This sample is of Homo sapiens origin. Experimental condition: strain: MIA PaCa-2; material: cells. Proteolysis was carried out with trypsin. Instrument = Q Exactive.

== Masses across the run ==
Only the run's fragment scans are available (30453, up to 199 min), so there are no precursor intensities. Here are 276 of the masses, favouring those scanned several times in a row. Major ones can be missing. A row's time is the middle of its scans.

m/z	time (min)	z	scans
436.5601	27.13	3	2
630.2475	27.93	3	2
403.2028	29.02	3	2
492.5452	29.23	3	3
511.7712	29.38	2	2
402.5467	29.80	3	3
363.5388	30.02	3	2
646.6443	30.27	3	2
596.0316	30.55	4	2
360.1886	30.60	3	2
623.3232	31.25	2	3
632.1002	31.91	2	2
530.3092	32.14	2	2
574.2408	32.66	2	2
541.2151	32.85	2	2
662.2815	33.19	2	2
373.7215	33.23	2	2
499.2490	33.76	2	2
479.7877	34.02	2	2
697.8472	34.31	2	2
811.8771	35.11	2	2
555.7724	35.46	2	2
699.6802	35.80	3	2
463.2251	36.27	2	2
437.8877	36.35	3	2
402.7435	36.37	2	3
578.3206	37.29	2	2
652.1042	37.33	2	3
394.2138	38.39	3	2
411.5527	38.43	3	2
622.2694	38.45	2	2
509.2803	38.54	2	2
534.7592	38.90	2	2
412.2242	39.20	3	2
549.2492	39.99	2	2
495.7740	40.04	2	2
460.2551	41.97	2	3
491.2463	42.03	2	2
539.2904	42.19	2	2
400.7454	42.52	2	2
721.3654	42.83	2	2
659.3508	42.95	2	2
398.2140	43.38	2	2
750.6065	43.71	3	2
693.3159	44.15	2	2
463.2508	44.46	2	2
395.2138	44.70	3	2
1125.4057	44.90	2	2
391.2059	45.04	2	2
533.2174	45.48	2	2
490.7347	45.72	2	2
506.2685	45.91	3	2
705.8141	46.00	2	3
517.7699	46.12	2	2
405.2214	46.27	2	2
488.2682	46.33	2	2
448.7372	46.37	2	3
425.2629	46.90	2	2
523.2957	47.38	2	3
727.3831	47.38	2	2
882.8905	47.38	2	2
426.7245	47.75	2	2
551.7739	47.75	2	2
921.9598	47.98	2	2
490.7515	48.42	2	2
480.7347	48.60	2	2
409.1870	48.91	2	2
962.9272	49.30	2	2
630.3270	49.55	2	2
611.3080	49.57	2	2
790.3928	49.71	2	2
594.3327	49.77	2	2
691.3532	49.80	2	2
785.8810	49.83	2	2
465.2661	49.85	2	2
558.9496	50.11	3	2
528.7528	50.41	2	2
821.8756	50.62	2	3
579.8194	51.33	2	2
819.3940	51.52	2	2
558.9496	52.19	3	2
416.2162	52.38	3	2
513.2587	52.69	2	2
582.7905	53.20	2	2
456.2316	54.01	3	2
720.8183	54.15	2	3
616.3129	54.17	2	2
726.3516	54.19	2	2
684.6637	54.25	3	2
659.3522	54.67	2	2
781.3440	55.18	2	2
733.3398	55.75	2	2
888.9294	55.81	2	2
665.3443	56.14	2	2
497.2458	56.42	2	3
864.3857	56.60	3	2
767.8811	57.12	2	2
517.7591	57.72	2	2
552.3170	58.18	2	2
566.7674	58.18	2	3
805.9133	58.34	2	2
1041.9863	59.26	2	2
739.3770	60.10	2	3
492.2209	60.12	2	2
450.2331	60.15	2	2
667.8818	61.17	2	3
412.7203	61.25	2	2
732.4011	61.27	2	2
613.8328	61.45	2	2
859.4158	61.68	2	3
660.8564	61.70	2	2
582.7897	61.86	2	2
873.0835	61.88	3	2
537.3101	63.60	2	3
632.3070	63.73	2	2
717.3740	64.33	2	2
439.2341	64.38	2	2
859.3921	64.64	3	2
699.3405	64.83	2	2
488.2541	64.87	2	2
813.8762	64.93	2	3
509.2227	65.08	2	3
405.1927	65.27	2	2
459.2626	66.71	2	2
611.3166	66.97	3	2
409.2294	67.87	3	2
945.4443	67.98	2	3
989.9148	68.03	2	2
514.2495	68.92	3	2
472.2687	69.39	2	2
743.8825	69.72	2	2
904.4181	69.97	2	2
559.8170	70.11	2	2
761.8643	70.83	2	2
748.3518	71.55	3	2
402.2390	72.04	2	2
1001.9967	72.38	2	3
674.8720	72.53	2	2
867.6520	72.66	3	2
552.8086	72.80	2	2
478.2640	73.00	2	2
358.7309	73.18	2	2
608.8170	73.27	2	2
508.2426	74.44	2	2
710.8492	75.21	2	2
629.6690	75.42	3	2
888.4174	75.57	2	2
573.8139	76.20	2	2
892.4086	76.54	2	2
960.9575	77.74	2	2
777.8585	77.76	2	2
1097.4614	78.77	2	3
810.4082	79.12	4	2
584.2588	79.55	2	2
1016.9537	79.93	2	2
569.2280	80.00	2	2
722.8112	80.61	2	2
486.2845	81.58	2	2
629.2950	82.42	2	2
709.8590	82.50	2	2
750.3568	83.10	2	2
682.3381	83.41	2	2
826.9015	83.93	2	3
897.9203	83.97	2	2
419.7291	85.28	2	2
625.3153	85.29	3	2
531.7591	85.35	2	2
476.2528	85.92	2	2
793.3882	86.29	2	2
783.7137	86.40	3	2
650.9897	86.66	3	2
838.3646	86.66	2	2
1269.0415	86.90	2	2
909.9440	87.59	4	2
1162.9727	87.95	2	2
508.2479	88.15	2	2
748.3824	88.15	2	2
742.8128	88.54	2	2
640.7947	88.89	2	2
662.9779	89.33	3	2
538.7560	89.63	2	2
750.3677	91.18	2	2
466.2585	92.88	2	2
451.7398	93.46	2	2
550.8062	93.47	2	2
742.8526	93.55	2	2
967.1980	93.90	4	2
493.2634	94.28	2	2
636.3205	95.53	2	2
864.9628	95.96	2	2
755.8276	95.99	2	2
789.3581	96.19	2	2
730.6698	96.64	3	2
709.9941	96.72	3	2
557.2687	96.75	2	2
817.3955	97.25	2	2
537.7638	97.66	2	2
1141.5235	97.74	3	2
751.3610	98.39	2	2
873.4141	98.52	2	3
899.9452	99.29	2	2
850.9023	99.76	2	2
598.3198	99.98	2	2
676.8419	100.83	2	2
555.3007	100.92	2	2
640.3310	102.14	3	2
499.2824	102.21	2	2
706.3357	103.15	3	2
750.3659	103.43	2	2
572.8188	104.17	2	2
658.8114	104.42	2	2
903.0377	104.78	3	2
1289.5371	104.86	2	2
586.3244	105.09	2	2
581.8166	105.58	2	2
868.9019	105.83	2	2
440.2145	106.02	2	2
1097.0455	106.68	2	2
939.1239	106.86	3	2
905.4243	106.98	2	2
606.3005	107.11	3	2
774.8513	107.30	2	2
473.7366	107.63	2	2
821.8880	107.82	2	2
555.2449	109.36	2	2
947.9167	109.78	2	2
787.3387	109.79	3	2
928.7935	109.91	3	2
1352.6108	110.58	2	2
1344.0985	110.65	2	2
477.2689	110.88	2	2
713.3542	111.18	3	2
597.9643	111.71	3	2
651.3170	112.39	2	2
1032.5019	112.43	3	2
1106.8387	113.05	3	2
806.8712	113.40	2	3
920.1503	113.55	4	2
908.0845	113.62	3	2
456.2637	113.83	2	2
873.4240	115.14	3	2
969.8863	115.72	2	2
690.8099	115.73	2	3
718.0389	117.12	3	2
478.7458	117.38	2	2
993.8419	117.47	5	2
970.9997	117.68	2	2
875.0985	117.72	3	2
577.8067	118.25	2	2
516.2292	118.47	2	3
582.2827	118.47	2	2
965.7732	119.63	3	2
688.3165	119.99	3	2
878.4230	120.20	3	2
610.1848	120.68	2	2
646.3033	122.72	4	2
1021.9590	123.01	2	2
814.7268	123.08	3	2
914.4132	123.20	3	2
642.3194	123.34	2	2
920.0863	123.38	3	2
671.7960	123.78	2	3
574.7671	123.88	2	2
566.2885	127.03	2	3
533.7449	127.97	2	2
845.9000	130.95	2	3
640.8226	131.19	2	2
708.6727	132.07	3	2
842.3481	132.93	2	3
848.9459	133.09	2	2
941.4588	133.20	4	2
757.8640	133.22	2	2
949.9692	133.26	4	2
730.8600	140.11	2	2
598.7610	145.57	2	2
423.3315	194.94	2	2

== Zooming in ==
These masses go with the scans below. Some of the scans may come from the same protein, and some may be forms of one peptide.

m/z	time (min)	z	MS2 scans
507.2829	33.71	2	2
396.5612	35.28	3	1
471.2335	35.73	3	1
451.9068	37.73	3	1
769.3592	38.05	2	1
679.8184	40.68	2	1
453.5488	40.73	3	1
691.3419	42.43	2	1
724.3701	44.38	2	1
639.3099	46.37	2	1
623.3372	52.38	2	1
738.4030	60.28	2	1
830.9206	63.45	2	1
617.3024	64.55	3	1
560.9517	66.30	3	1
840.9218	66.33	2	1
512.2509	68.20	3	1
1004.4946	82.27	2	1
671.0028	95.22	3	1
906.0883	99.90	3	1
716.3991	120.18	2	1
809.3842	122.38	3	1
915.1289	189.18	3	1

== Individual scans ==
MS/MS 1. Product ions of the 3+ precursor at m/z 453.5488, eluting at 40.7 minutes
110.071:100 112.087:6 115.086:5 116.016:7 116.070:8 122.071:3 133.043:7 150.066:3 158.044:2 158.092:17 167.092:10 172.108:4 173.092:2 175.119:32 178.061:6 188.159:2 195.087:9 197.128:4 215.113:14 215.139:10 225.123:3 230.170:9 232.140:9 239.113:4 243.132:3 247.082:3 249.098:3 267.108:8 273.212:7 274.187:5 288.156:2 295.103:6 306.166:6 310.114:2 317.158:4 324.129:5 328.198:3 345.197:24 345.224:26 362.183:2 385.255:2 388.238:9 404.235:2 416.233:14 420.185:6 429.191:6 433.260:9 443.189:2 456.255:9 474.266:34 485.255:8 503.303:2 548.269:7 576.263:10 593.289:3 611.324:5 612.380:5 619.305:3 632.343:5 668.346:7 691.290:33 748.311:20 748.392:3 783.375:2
Sequence: [TMT6plex]-DAC[Carbamidomethyl]DGHEIGR, probability 99%
Source protein: Nuclear pore complex protein Nup205 (NUP205, Q92621)
Matched peaks: 175.119 -> y1, 232.140 -> y2, 345.224 -> y3, 474.266 -> y4, 611.324 -> y5, 306.166 -> y5 2+, 668.346 -> y6, 783.375 -> y7, 345.197 -> b1, 416.233 -> b2, 576.263 -> b3, 691.290 -> b4, 748.311 -> b5, 443.189 -> b6 2+, 158.092 -> y1-NH3, 215.113 -> y2-NH3, 328.198 -> y3-NH3, 456.255 -> y4-H2O, 388.238 -> a2, 548.269 -> a3, 167.092 -> internal GH-CO, 195.087 -> internal GH, 215.139 -> internal EI-CO, 225.123 -> internal EI-H2O, 239.113 -> internal HE-CO, 243.132 -> internal EI, 249.098 -> internal HE-H2O, 267.108 -> internal HE, 310.114 -> internal DGH, 324.129 -> internal GHE, 110.071 -> imm. H, 112.087 -> imm. R-NH3, 133.043 -> imm. C(cam), 230.170 -> intact tag

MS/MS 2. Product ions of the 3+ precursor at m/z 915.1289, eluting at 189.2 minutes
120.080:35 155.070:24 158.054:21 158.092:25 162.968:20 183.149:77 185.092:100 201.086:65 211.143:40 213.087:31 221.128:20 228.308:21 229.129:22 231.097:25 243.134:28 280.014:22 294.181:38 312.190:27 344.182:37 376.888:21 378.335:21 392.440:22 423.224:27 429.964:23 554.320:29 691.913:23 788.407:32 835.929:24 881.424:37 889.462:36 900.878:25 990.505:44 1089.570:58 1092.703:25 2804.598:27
Sequence: [Acetyl]-AAEPLTELEESIETVVTTFFTFAR, probability 60%
Source protein: Protein S100-A13 (S100A13, Q99584), if the peptide is right
Matched peaks: 788.407 -> y6, 889.462 -> y7, 990.505 -> y8, 1089.570 -> y9, 185.092 -> b2, 158.092 -> y1-NH3, 229.129 -> y2-NH3, 294.181 -> internal PLT-H2O, 312.190 -> internal PLT, 344.182 -> internal LTE, 554.320 -> internal PLTEL, 120.080 -> imm. F

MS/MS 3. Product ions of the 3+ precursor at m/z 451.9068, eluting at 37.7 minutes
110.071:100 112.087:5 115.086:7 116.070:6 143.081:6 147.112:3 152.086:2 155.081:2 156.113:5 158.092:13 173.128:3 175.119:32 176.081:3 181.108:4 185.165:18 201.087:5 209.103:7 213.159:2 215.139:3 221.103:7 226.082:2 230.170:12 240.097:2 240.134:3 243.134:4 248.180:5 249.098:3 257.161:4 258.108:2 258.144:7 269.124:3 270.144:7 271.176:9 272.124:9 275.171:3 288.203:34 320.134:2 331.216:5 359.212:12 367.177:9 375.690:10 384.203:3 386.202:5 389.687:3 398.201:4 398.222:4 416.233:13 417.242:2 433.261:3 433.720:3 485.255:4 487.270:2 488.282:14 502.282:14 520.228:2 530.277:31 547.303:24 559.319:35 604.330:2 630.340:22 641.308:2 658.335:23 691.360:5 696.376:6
Sequence: [TMT6plex]-EGNQHAAELR, probability 99%
Source protein: Neurofibromin (NF1, P21359)
Matched peaks: 175.119 -> y1, 288.203 -> y2, 417.242 -> y3, 488.282 -> y4, 559.319 -> y5, 696.376 -> y6, 359.212 -> b1, 416.233 -> b2, 530.277 -> b3, 658.335 -> b4, 398.201 -> b5 2+, 433.720 -> b6 2+, 158.092 -> y1-NH3, 271.176 -> y2-NH3, 398.222 -> b2-H2O, 641.308 -> b4-NH3, 389.687 -> b5-NH3 2+, 331.216 -> a1, 502.282 -> a3, 630.340 -> a4, 115.086 -> internal AA-CO, 143.081 -> internal AA, 181.108 -> internal HA-CO, 201.087 -> internal AE, 209.103 -> internal HA, 215.139 -> internal EL-CO, 243.134 -> internal EL, 272.124 -> internal AAE, 110.071 -> imm. H, 112.087 -> imm. R-NH3, 230.170 -> intact tag

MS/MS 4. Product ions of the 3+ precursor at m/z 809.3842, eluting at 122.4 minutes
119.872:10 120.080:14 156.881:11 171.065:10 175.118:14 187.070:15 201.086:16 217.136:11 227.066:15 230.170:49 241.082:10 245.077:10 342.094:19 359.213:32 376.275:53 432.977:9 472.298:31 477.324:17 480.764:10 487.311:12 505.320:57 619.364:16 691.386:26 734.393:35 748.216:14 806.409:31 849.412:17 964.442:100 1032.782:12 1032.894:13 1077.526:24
Sequence: [TMT6plex]-EIFDDDLEDDALDADEK[TMT6plex], probability 90%
Source protein: DNA polymerase alpha catalytic subunit (POLA1, P09884)
Matched peaks: 376.275 -> y1, 505.320 -> y2, 691.386 -> y4, 806.409 -> y5, 359.213 -> b1, 472.298 -> b2, 619.364 -> b3, 734.393 -> b4, 849.412 -> b5, 964.442 -> b6, 1077.526 -> b7, 487.311 -> y2-H2O, 187.070 -> internal DA, 227.066 -> internal ED-H2O, 245.077 -> internal ED, 120.080 -> imm. F, 230.170 -> intact tag

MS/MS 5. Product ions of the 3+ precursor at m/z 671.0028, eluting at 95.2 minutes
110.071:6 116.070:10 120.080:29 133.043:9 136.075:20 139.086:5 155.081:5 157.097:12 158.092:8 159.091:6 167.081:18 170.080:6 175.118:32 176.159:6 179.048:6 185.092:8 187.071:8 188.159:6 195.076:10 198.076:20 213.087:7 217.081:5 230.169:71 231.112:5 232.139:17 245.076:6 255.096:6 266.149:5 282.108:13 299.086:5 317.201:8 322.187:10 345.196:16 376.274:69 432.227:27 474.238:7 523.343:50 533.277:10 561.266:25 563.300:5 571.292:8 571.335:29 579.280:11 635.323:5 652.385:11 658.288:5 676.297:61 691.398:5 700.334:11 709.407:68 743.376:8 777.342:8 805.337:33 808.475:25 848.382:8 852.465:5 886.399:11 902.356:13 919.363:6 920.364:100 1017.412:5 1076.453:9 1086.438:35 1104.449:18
Sequence: [TMT6plex]-SDEN[Deamidated]EDPSVVGEFK[TMT6plex], probability 99%
Source protein: Myoferlin (MYOF, Q9NZM1)
Matched peaks: 376.274 -> y1, 523.343 -> y2, 652.385 -> y3, 709.407 -> y4, 808.475 -> y5, 317.201 -> b1, 432.227 -> b2, 561.266 -> b3, 676.297 -> b4, 805.337 -> b5, 920.364 -> b6, 1017.412 -> b7, 1104.449 -> b8, 691.398 -> y4-H2O, 658.288 -> b4-H2O, 902.356 -> b6-H2O, 1086.438 -> b8-H2O, 533.277 -> a3, 777.342 -> a5, 1076.453 -> a8, 157.097 -> internal VG, 167.081 -> internal PS-H2O, 185.092 -> internal PS, 187.071 -> internal GE, 213.087 -> internal DP, 217.081 -> internal DE-CO, 245.076 -> internal DE, 120.080 -> imm. F, 230.169 -> intact tag

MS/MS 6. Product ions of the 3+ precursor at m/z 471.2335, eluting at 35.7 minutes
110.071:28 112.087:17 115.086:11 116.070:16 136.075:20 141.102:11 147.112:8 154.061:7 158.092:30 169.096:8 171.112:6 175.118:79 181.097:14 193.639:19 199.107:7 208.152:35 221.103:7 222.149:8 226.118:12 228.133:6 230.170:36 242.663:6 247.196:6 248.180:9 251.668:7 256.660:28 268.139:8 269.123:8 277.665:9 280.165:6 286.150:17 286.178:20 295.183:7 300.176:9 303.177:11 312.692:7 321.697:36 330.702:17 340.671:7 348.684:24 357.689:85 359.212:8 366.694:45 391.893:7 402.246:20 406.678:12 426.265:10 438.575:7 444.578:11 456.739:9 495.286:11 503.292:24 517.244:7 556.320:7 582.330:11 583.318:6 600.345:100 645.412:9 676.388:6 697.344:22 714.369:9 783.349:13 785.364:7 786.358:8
Sequence: [TMT6plex]-RGS[Phospho]SDPTVQR, probability 85% or [TMT6plex]-RGSS[Phospho]DPTVQR, probability 15%
Source protein: Protein CLEC16A (CLEC16A, Q2KHT3)
Matched peaks under the best match: 175.118 -> y1, 303.177 -> y2, 402.246 -> y3, 503.292 -> y4, 600.345 -> y5, 268.139 -> y7 3+, 193.639 -> b1 2+, 222.149 -> b2 2+, 406.678 -> b5 2+, 158.092 -> y1-NH3, 286.150 -> y2-NH3, 582.330 -> y5-H2O, 583.318 -> y5-NH3, 426.265 -> b2-NH3, 256.660 -> b3-H3PO4 2+, 300.176 -> b4-H3PO4 2+, 714.369 -> b5-H3PO4, 357.689 -> b5-H3PO4 2+, 456.739 -> b7-H3PO4 2+, 438.575 -> precursor-H3PO4 3+, 171.112 -> internal PT-CO, 181.097 -> internal PT-H2O, 199.107 -> internal PT, 228.133 -> internal VQ, 112.087 -> imm. R-NH3, 230.170 -> intact tag

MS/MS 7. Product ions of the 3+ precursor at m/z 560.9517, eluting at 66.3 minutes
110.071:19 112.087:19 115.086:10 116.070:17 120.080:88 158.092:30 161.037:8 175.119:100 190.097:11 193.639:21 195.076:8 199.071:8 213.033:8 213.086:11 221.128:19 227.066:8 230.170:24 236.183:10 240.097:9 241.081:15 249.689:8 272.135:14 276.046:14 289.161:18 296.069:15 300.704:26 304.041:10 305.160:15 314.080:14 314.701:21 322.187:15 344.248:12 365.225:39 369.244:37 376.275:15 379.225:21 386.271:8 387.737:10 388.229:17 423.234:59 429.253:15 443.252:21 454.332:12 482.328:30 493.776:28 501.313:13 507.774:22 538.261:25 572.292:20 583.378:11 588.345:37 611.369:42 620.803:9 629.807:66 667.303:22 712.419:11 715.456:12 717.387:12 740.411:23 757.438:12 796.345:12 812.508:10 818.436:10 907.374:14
Sequence: [TMT6plex]-RLEEQEEDTFR, probability 99%
Source protein: ATPase family AAA domain-containing protein 2 (ATAD2, Q6PL18)
Matched peaks: 175.119 -> y1, 322.187 -> y2, 423.234 -> y3, 538.261 -> y4, 667.303 -> y5, 796.345 -> y6, 386.271 -> b1, 193.639 -> b1 2+, 314.701 -> b3 2+, 757.438 -> b4, 379.225 -> b4 2+, 443.252 -> b5 2+, 507.774 -> b6 2+, 572.292 -> b7 2+, 629.807 -> b8 2+, 158.092 -> y1-NH3, 305.160 -> y2-NH3, 907.374 -> y7-NH3, 482.328 -> b2-NH3, 611.369 -> b3-NH3, 740.411 -> b4-NH3, 620.803 -> b8-H2O 2+, 112.087 -> imm. R-NH3, 120.080 -> imm. F, 230.170 -> intact tag

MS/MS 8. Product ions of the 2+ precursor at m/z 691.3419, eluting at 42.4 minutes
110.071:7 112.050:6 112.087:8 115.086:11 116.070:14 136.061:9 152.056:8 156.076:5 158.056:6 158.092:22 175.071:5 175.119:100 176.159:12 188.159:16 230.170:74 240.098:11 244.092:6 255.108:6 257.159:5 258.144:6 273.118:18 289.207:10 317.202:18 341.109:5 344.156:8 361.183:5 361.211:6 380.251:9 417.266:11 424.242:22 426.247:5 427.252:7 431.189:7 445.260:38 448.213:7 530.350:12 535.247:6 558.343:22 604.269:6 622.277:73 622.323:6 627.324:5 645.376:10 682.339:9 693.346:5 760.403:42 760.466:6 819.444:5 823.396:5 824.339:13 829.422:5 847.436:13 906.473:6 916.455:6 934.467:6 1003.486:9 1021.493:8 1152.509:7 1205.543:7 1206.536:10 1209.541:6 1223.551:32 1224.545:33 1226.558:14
Sequence: [TMT6plex]-SQLSDSSSADR, probability 99%
Source protein: Isoform 3 of Ligand-dependent corepressor (LCOR, Q96JN0-3)
Matched peaks: 175.119 -> y1, 361.183 -> y3, 448.213 -> y4, 535.247 -> y5, 622.277 -> y6, 824.339 -> y8, 317.202 -> b1, 445.260 -> b2, 558.343 -> b3, 645.376 -> b4, 760.403 -> b5, 847.436 -> b6, 934.467 -> b7, 1021.493 -> b8, 158.092 -> y1-NH3, 273.118 -> y2-NH3, 344.156 -> y3-NH3, 431.189 -> y4-NH3, 604.269 -> y6-H2O, 427.252 -> b2-H2O, 829.422 -> b6-H2O, 916.455 -> b7-H2O, 1003.486 -> b8-H2O, 289.207 -> a1, 417.266 -> a2, 530.350 -> a3, 819.444 -> a6, 906.473 -> a7, 682.339 -> precursor-H2O 2+, 175.071 -> internal SS, 112.087 -> imm. R-NH3, 230.170 -> intact tag

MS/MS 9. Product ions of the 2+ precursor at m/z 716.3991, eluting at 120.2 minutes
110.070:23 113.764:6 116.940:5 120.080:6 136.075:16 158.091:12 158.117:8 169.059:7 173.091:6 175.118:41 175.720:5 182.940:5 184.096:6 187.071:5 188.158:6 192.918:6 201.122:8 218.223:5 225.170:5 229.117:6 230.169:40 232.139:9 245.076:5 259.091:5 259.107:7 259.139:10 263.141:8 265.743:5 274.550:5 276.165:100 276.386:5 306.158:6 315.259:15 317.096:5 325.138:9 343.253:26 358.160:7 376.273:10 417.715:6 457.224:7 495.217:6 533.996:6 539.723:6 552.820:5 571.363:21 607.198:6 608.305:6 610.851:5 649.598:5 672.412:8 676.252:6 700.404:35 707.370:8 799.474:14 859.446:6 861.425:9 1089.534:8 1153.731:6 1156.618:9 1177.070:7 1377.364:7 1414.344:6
Sequence: [TMT6plex]-LIDEVIEDTR, probability 99%
Source protein: Myoferlin (MYOF, Q9NZM1)
Matched peaks: 175.118 -> y1, 276.165 -> y2, 861.425 -> y7, 1089.534 -> y9, 343.253 -> b1, 571.363 -> b3, 700.404 -> b4, 799.474 -> b5, 1156.618 -> b8, 158.091 -> y1-NH3, 259.139 -> y2-NH3, 315.259 -> a1, 672.412 -> a4, 201.122 -> internal ID-CO, 229.117 -> internal ID, 245.076 -> internal DE, 358.160 -> internal IDE, 457.224 -> internal IDEV, 230.169 -> intact tag

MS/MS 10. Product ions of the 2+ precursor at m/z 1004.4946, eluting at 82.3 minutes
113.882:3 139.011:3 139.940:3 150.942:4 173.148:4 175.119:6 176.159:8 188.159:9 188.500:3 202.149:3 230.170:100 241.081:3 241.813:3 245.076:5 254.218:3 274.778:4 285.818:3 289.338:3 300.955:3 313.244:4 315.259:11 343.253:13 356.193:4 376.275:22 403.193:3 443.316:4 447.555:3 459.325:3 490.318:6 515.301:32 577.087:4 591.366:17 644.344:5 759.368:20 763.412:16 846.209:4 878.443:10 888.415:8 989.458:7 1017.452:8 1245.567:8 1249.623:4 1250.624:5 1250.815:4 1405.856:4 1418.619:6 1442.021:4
Sequence: [TMT6plex]-LGDEDEEIDGDTNK[TMT6plex], probability 99%
Source protein: DNA polymerase alpha catalytic subunit (POLA1, P09884)
Matched peaks: 376.275 -> y1, 490.318 -> y2, 591.366 -> y3, 763.412 -> y5, 878.443 -> y6, 343.253 -> b1, 515.301 -> b3, 644.344 -> b4, 759.368 -> b5, 888.415 -> b6, 1017.452 -> b7, 1245.567 -> b9, 315.259 -> a1, 989.458 -> a7, 245.076 -> internal DE, 230.170 -> intact tag

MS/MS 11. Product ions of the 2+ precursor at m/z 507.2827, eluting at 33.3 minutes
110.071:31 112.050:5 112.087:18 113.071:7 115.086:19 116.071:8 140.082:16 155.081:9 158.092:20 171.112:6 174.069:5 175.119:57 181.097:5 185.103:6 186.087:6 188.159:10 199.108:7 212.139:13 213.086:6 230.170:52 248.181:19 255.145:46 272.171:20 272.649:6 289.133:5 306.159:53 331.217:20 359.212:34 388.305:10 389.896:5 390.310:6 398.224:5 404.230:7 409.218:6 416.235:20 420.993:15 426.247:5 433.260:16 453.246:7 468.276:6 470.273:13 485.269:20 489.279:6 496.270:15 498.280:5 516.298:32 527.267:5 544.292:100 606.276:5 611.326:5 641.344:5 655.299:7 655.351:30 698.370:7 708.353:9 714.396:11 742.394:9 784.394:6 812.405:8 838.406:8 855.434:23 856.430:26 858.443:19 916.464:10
Sequence: [TMT6plex]-EGQPTPR, probability 99%
Source protein: Isoform 3 of Ligand-dependent corepressor (LCOR, Q96JN0-3)
Matched peaks: 175.119 -> y1, 272.171 -> y2, 470.273 -> y4, 655.351 -> y6, 359.212 -> b1, 416.235 -> b2, 544.292 -> b3, 641.344 -> b4, 742.394 -> b5, 158.092 -> y1-NH3, 255.145 -> y2-NH3, 453.246 -> y4-NH3, 398.224 -> b2-H2O, 527.267 -> b3-NH3, 331.217 -> a1, 516.298 -> a3, 714.396 -> a5, 498.280 -> precursor-H2O 2+, 171.112 -> internal PT-CO, 181.097 -> internal PT-H2O, 186.087 -> internal GQ, 199.108 -> internal PT, 112.087 -> imm. R-NH3, 230.170 -> intact tag

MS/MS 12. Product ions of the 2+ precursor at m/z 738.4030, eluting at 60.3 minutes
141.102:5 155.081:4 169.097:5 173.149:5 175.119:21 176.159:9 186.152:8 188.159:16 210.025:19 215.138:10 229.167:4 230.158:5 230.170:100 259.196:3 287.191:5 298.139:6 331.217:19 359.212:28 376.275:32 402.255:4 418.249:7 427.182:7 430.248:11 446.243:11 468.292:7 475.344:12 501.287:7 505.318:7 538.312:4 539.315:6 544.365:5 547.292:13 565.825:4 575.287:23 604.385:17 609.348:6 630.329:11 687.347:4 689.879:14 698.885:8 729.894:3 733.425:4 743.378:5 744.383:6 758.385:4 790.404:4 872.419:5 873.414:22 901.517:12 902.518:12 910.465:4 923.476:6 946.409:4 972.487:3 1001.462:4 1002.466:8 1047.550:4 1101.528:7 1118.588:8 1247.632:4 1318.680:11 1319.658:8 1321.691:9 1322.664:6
Sequence: [TMT6plex]-ESEPAEEVK[TMT6plex], probability 99%
Source protein: DNA polymerase alpha catalytic subunit (POLA1, P09884)
Matched peaks: 376.275 -> y1, 475.344 -> y2, 604.385 -> y3, 733.425 -> y4, 901.517 -> y6, 359.212 -> b1, 446.243 -> b2, 575.287 -> b3, 743.378 -> b5, 872.419 -> b6, 1001.462 -> b7, 331.217 -> a1, 418.249 -> a2, 547.292 -> a3, 729.894 -> precursor-NH3 2+, 298.139 -> internal EPA, 427.182 -> internal EPAE, 230.170 -> intact tag, 902.518 -> y6 M+1

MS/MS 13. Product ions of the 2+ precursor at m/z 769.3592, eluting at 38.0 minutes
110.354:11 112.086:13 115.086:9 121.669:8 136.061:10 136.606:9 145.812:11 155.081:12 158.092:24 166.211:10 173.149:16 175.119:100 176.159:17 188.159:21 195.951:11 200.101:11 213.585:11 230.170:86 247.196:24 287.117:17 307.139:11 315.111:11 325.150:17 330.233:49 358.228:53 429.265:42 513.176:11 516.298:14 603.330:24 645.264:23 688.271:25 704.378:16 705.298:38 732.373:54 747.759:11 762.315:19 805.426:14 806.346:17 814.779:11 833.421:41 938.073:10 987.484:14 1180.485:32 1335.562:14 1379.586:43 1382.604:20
Sequence: [TMT6plex]-QASSETPGC[Carbamidomethyl]TDR, probability 99%
Source protein: TBC1 domain family member 5 (TBC1D5, Q92609)
Matched peaks: 175.119 -> y1, 705.298 -> y6, 806.346 -> y7, 1180.485 -> y11, 358.228 -> b1, 429.265 -> b2, 516.298 -> b3, 603.330 -> b4, 732.373 -> b5, 833.421 -> b6, 158.092 -> y1-NH3, 688.271 -> y6-NH3, 330.233 -> a1, 704.378 -> a5, 805.426 -> a6, 155.081 -> internal PG, 315.111 -> internal PGC[Carbamidomethyl], 112.086 -> imm. R-NH3, 230.170 -> intact tag

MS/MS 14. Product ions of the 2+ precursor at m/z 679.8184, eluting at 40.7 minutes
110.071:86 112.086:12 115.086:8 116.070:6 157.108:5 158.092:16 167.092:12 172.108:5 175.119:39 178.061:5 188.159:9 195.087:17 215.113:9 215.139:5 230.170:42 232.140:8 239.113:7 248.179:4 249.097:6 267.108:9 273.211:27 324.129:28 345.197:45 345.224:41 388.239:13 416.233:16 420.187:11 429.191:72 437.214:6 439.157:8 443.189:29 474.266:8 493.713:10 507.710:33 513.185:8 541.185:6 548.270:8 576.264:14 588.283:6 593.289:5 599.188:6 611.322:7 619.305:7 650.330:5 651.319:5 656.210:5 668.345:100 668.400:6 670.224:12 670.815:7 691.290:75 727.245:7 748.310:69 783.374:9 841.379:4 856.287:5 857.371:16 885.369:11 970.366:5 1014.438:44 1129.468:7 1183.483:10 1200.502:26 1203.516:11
Same neutral mass as scan 1, at another charge and at about the same time. Recurring here: scan 1's b6 2+, y1, y2, y3, y4, y5, y6 and y7.
Sequence: [TMT6plex]-DAC[Carbamidomethyl]DGHEIGR, probability 99%
Source protein: Nuclear pore complex protein Nup205 (NUP205, Q92621)
Matched peaks: 175.119 -> y1, 232.140 -> y2, 345.224 -> y3, 474.266 -> y4, 611.322 -> y5, 668.345 -> y6, 783.374 -> y7, 1014.438 -> y9, 345.197 -> b1, 416.233 -> b2, 576.264 -> b3, 691.290 -> b4, 748.310 -> b5, 885.369 -> b6, 443.189 -> b6 2+, 507.710 -> b7 2+, 157.108 -> y1-H2O, 158.092 -> y1-NH3, 215.113 -> y2-NH3, 650.330 -> y6-H2O, 651.319 -> y6-NH3, 388.239 -> a2, 548.270 -> a3, 857.371 -> a6, 670.815 -> precursor-H2O 2+, 167.092 -> internal GH-CO, 195.087 -> internal GH, 239.113 -> internal HE-CO, 249.097 -> internal HE-H2O, 267.108 -> internal HE, 324.129 -> internal GHE, 437.214 -> internal GHEI, 439.157 -> internal DGHE, 110.071 -> imm. H, 112.086 -> imm. R-NH3, 230.170 -> intact tag

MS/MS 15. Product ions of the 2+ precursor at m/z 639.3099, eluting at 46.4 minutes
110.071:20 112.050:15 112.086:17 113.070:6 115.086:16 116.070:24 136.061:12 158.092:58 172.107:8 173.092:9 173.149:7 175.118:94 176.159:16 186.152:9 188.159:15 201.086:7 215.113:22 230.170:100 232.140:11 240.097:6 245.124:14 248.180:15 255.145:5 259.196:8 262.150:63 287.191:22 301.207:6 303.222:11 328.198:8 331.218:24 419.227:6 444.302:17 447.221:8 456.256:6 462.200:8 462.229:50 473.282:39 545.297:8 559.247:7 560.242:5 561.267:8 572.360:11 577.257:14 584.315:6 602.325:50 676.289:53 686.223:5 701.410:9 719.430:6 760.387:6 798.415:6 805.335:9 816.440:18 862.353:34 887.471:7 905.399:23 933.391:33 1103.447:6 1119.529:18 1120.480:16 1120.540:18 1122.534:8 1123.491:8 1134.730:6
Sequence: [TMT6plex]-GC[Carbamidomethyl]NDEGALGR, probability 99%
Source protein: Regulator of chromosome condensation (RCC1, P18754)
Matched peaks: 175.118 -> y1, 232.140 -> y2, 473.282 -> y5, 602.325 -> y6, 287.191 -> b1, 447.221 -> b2, 561.267 -> b3, 676.289 -> b4, 805.335 -> b5, 862.353 -> b6, 933.391 -> b7, 158.092 -> y1-NH3, 215.113 -> y2-NH3, 328.198 -> y3-NH3, 456.256 -> y5-NH3, 584.315 -> y6-H2O, 259.196 -> a1, 419.227 -> a2, 905.399 -> a7, 112.086 -> imm. R-NH3, 230.170 -> intact tag

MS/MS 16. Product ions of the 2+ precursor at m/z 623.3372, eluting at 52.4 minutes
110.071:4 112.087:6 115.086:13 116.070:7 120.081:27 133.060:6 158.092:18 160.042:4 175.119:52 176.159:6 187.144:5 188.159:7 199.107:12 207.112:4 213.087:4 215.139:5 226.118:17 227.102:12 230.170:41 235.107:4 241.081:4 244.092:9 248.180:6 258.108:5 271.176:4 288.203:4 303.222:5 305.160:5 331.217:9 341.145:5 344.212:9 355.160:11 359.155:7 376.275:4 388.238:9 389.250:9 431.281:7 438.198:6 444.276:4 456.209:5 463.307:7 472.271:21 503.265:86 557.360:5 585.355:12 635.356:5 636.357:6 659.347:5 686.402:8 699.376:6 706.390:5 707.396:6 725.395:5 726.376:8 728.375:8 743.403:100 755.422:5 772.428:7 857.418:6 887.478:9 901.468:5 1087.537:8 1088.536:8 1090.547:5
Sequence: [TMT6plex]-TGDPQETLR, probability 99%
Source protein: Nuclear mitotic apparatus protein 1 (NUMA1, Q14980)
Matched peaks: 175.119 -> y1, 288.203 -> y2, 389.250 -> y3, 743.403 -> y6, 331.217 -> b1, 388.238 -> b2, 503.265 -> b3, 728.375 -> b5, 857.418 -> b6, 158.092 -> y1-NH3, 271.176 -> y2-NH3, 725.395 -> y6-H2O, 726.376 -> y6-NH3, 303.222 -> a1, 187.144 -> internal TL-CO, 213.087 -> internal DP, 215.139 -> internal TL, 226.118 -> internal PQ, 258.108 -> internal QE, 341.145 -> internal DPQ, 355.160 -> internal PQE, 359.155 -> internal QET, 456.209 -> internal PQET, 112.087 -> imm. R-NH3, 230.170 -> intact tag

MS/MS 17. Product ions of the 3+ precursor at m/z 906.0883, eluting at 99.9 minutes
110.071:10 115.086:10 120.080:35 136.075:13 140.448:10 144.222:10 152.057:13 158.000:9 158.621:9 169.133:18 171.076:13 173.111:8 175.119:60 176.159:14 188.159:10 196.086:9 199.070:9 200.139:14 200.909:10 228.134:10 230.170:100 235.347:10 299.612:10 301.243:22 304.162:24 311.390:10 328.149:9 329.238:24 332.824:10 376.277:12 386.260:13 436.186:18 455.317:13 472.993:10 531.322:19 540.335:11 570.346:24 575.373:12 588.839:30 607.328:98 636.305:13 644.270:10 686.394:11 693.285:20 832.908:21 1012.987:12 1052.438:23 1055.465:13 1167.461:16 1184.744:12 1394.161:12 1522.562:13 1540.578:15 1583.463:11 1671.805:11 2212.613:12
Sequence: [TMT6plex]-VYDPK[TMT6plex]N[Deamidated]EEDDMVEMEEER, probability 99%
Source protein: Nucleobindin-2 (NUCB2, P80303)
Matched peaks: 175.119 -> y1, 304.162 -> y2, 693.285 -> y5, 1052.438 -> y8, 1167.461 -> y9, 1540.578 -> y12, 1055.465 -> y15 2+, 329.238 -> b1, 607.328 -> b3, 531.322 -> b5 2+, 588.839 -> b6 2+, 832.908 -> b10 2+, 1522.562 -> y12-H2O, 301.243 -> a1, 455.317 -> internal PK[TMT6plex], 570.346 -> internal DPK[TMT6plex], 136.075 -> imm. Y, 230.170 -> intact tag

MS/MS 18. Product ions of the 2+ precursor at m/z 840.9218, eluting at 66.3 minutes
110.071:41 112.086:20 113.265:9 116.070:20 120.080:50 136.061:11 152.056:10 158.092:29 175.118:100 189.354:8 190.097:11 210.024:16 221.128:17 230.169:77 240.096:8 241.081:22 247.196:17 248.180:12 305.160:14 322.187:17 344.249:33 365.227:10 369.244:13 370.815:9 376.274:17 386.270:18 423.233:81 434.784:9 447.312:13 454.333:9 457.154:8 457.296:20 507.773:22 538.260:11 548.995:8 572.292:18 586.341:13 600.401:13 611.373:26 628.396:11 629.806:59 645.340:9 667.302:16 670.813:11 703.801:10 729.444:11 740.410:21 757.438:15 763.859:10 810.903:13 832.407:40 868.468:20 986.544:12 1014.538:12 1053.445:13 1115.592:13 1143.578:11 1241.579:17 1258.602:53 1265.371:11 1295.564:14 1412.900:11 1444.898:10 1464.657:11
The same neutral mass as scan 7, in a different charge state and at about the same time. Recurring here: scan 7's b6 2+, b7 2+, b8 2+, y1, y2, y3, y4 and y5.
Sequence: [TMT6plex]-RLEEQEEDTFR, probability 99%
Source protein: ATPase family AAA domain-containing protein 2 (ATAD2, Q6PL18)
Matched peaks: 175.118 -> y1, 322.187 -> y2, 423.233 -> y3, 538.260 -> y4, 667.302 -> y5, 1053.445 -> y8, 1295.564 -> y10, 386.270 -> b1, 628.396 -> b3, 757.438 -> b4, 1014.538 -> b6, 507.773 -> b6 2+, 1143.578 -> b7, 572.292 -> b7 2+, 1258.602 -> b8, 629.806 -> b8 2+, 158.092 -> y1-NH3, 305.160 -> y2-NH3, 611.373 -> b3-NH3, 740.410 -> b4-NH3, 868.468 -> b5-NH3, 1241.579 -> b8-NH3, 600.401 -> a3, 729.444 -> a4, 986.544 -> a6, 1115.592 -> a7, 832.407 -> precursor-NH3 2+, 112.086 -> imm. R-NH3, 120.080 -> imm. F, 230.169 -> intact tag

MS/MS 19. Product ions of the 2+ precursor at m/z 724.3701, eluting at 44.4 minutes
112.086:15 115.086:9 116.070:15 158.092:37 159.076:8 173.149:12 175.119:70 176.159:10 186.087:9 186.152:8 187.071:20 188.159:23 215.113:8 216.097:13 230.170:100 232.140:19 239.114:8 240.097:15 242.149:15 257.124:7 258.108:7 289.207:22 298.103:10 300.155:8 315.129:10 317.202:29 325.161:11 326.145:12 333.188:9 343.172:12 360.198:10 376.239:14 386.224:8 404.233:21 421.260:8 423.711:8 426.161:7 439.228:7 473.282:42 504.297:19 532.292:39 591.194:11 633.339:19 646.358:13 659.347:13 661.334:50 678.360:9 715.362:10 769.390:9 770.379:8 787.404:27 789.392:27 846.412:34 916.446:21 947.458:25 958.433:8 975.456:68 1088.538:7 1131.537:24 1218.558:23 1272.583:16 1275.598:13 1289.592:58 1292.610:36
Sequence: [TMT6plex]-SSQEQGELQGR, probability 99%
Source protein: Huntingtin-interacting protein 1-related protein (HIP1R, O75146)
Matched peaks: 175.119 -> y1, 232.140 -> y2, 360.198 -> y3, 473.282 -> y4, 659.347 -> y6, 787.404 -> y7, 916.446 -> y8, 1131.537 -> y10, 317.202 -> b1, 404.233 -> b2, 532.292 -> b3, 661.334 -> b4, 789.392 -> b5, 846.412 -> b6, 975.456 -> b7, 1088.538 -> b8, 158.092 -> y1-NH3, 215.113 -> y2-NH3, 343.172 -> y3-NH3, 769.390 -> y7-H2O, 770.379 -> y7-NH3, 386.224 -> b2-H2O, 958.433 -> b7-NH3, 289.207 -> a1, 376.239 -> a2, 504.297 -> a3, 633.339 -> a4, 947.458 -> a7, 715.362 -> precursor-H2O 2+, 159.076 -> internal GE-CO, 186.087 -> internal QG, 187.071 -> internal GE, 216.097 -> internal SQ, 240.097 -> internal QE-H2O, 242.149 -> internal LQ, 258.108 -> internal QE, 300.155 -> internal GEL, 315.129 -> internal EQG, 112.086 -> imm. R-NH3, 230.170 -> intact tag

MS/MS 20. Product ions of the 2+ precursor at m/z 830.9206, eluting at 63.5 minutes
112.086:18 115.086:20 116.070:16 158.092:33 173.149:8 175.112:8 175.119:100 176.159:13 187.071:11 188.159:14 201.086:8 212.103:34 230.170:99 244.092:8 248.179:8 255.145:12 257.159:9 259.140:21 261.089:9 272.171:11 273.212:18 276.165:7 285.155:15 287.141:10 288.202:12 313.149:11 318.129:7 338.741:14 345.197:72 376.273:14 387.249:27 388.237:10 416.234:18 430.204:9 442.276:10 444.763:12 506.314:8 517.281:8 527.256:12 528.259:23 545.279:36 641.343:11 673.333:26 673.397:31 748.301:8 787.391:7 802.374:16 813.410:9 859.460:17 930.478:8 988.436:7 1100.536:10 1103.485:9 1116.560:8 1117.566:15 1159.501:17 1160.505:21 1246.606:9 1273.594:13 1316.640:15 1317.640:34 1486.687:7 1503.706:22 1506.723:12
Sequence: [TMT6plex]-DAEQEGEGGGIITR, probability 99%
Source protein: Isoform 3 of Ligand-dependent corepressor (LCOR, Q96JN0-3)
Matched peaks: 175.119 -> y1, 276.165 -> y2, 673.397 -> y7, 859.460 -> y9, 1116.560 -> y11, 1316.640 -> y13, 345.197 -> b1, 416.234 -> b2, 545.279 -> b3, 673.333 -> b4, 802.374 -> b5, 988.436 -> b7, 1159.501 -> b10, 158.092 -> y1-NH3, 259.140 -> y2-NH3, 388.237 -> a2, 517.281 -> a3, 244.092 -> internal GEG, 285.155 -> internal GGGI, 112.086 -> imm. R-NH3, 230.170 -> intact tag, 1160.505 -> b10 M+1

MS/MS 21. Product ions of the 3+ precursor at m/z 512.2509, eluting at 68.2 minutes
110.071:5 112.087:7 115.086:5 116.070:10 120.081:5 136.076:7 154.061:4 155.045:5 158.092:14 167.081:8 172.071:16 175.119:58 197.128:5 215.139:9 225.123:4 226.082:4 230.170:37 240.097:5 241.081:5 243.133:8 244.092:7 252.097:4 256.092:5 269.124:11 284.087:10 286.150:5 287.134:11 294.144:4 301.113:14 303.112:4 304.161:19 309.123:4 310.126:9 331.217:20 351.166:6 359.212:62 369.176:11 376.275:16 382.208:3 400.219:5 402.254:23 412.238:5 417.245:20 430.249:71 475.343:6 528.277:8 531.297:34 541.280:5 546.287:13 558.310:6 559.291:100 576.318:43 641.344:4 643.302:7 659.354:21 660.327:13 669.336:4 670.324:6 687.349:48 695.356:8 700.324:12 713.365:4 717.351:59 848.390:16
Sequence: [TMT6plex]-EAEQMGNELER, probability 99%
Source protein: Nuclear mitotic apparatus protein 1 (NUMA1, Q14980)
Matched peaks: 175.119 -> y1, 304.161 -> y2, 417.245 -> y3, 546.287 -> y4, 660.327 -> y5, 717.351 -> y6, 848.390 -> y7, 359.212 -> b1, 430.249 -> b2, 559.291 -> b3, 687.349 -> b4, 158.092 -> y1-NH3, 286.150 -> y2-H2O, 287.134 -> y2-NH3, 400.219 -> y3-NH3, 528.277 -> y4-H2O, 643.302 -> y5-NH3, 700.324 -> y6-NH3, 412.238 -> b2-H2O, 541.280 -> b3-H2O, 669.336 -> b4-H2O, 670.324 -> b4-NH3, 331.217 -> a1, 402.254 -> a2, 531.297 -> a3, 659.354 -> a4, 172.071 -> internal GN, 215.139 -> internal EL-CO, 225.123 -> internal EL-H2O, 226.082 -> internal NE-H2O, 243.133 -> internal EL, 244.092 -> internal NE, 301.113 -> internal GNE, 303.112 -> internal MGN, 112.087 -> imm. R-NH3, 230.170 -> intact tag

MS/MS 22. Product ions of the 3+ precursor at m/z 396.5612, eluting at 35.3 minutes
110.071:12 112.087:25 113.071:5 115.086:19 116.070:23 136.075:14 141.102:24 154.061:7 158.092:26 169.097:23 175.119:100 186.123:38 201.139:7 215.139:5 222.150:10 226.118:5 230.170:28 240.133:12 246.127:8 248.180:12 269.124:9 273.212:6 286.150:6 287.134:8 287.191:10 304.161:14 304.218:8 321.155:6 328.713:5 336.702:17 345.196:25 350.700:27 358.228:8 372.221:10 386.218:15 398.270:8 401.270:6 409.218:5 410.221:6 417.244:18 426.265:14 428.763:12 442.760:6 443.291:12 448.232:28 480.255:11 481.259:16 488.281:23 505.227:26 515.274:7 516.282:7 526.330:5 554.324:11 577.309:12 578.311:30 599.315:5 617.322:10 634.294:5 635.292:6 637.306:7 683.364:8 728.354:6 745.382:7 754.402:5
Sequence: [TMT6plex]-GRQEALER, probability 99%
Source protein: DNA polymerase alpha catalytic subunit (POLA1, P09884)
Matched peaks: 175.119 -> y1, 304.161 -> y2, 417.244 -> y3, 488.281 -> y4, 617.322 -> y5, 745.382 -> y6, 287.191 -> b1, 443.291 -> b2, 222.150 -> b2 2+, 350.700 -> b4 2+, 386.218 -> b5 2+, 442.760 -> b6 2+, 158.092 -> y1-NH3, 286.150 -> y2-H2O, 287.134 -> y2-NH3, 599.315 -> y5-H2O, 728.354 -> y6-NH3, 426.265 -> b2-NH3, 554.324 -> b3-NH3, 683.364 -> b4-NH3, 754.402 -> b5-NH3, 112.087 -> imm. R-NH3, 230.170 -> intact tag

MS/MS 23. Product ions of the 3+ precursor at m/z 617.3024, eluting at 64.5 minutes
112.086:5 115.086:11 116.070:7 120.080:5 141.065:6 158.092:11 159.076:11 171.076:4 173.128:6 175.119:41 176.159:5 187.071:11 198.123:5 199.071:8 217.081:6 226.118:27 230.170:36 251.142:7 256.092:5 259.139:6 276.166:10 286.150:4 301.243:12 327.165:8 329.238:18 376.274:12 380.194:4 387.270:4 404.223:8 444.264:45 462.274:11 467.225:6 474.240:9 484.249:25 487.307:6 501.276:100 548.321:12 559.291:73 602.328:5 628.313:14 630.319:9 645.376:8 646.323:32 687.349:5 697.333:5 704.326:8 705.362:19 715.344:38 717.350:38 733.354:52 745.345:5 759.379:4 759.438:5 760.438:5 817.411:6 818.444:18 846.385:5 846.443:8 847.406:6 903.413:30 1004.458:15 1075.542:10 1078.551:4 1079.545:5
Sequence: [TMT6plex]-VDN[Deamidated]SSLTGESEPQTR, probability 99%
Source protein: Sodium/potassium-transporting ATPase subunit alpha-1 (ATP1A1, P05023) (or a close relative)
Matched peaks: 175.119 -> y1, 276.166 -> y2, 404.223 -> y3, 501.276 -> y4, 251.142 -> y4 2+, 630.319 -> y5, 717.350 -> y6, 846.385 -> y7, 903.413 -> y8, 1004.458 -> y9, 329.238 -> b1, 444.264 -> b2, 559.291 -> b3, 646.323 -> b4, 733.354 -> b5, 846.443 -> b6, 158.092 -> y1-NH3, 259.139 -> y2-NH3, 484.249 -> y4-NH3, 628.313 -> b4-H2O, 715.344 -> b5-H2O, 301.243 -> a1, 705.362 -> a5, 818.444 -> a6, 141.065 -> internal TG-H2O, 159.076 -> internal TG, 187.071 -> internal GE, 198.123 -> internal PQ-CO, 199.071 -> internal ES-H2O, 217.081 -> internal ES, 226.118 -> internal PQ, 327.165 -> internal PQT, 112.086 -> imm. R-NH3, 230.170 -> intact tag

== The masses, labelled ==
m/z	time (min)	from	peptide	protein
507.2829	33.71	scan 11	[TMT6plex]-EGQPTPR	LCOR
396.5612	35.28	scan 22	[TMT6plex]-GRQEALER	POLA1
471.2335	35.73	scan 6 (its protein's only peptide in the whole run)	[TMT6plex]-RGS[Phospho]SDPTVQR (site uncertain)	CLEC16A (rests on one peptide)
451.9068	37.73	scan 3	[TMT6plex]-EGNQHAAELR	NF1
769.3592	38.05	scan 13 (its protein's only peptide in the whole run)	[TMT6plex]-QASSETPGC[Carbamidomethyl]TDR	TBC1D5 (rests on one peptide)
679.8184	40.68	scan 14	[TMT6plex]-DAC[Carbamidomethyl]DGHEIGR	NUP205
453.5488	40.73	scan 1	[TMT6plex]-DAC[Carbamidomethyl]DGHEIGR	NUP205
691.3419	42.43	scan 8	[TMT6plex]-SQLSDSSSADR	LCOR
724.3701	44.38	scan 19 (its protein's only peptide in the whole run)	[TMT6plex]-SSQEQGELQGR	HIP1R (rests on one peptide)
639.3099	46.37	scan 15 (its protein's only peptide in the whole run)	[TMT6plex]-GC[Carbamidomethyl]NDEGALGR	RCC1 (rests on one peptide)
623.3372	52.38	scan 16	[TMT6plex]-TGDPQETLR	NUMA1
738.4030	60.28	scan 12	[TMT6plex]-ESEPAEEVK[TMT6plex]	POLA1
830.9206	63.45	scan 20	[TMT6plex]-DAEQEGEGGGIITR	LCOR
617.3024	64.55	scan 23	[TMT6plex]-VDN[Deamidated]SSLTGESEPQTR	ATP1A1 (or a close relative)
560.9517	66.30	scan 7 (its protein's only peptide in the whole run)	[TMT6plex]-RLEEQEEDTFR	ATAD2 (rests on one peptide)
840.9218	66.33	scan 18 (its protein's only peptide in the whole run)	[TMT6plex]-RLEEQEEDTFR	ATAD2 (rests on one peptide)
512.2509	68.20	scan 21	[TMT6plex]-EAEQMGNELER	NUMA1
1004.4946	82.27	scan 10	[TMT6plex]-LGDEDEEIDGDTNK[TMT6plex]	POLA1
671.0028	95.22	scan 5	[TMT6plex]-SDEN[Deamidated]EDPSVVGEFK[TMT6plex]	MYOF
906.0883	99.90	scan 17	[TMT6plex]-VYDPK[TMT6plex]N[Deamidated]EEDDMVEMEEER	NUCB2
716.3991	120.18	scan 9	[TMT6plex]-LIDEVIEDTR	MYOF
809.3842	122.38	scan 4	[TMT6plex]-EIFDDDLEDDALDADEK[TMT6plex]	POLA1
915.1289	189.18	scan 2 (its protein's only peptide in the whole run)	[Acetyl]-AAEPLTELEESIETVVTTFFTFAR (uncertain)	S100A13, if the peptide is right (rests on one peptide)

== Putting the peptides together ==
- Scans 4, 10, 12 and 22: 4 peptides of DNA polymerase alpha catalytic subunit (POLA1, P09884). These scans cover residues 30-37, 93-109, 276-284 and 816-829 of its 1462 residues.
- Scans 5 and 9: 2 peptides of Myoferlin (MYOF, Q9NZM1). These scans cover residues 694-703 and 1508-1521 of its 2061 residues.
- Scans 8, 11 and 20: 3 peptides of Isoform 3 of Ligand-dependent corepressor (LCOR, Q96JN0-3). These scans cover residues 819-829, 896-909 and 1131-1137 of its 1557 residues.
- Scans 16 and 21: 2 peptides of Nuclear mitotic apparatus protein 1 (NUMA1, Q14980). These scans cover residues 973-983 and 1958-1966 of its 2115 residues.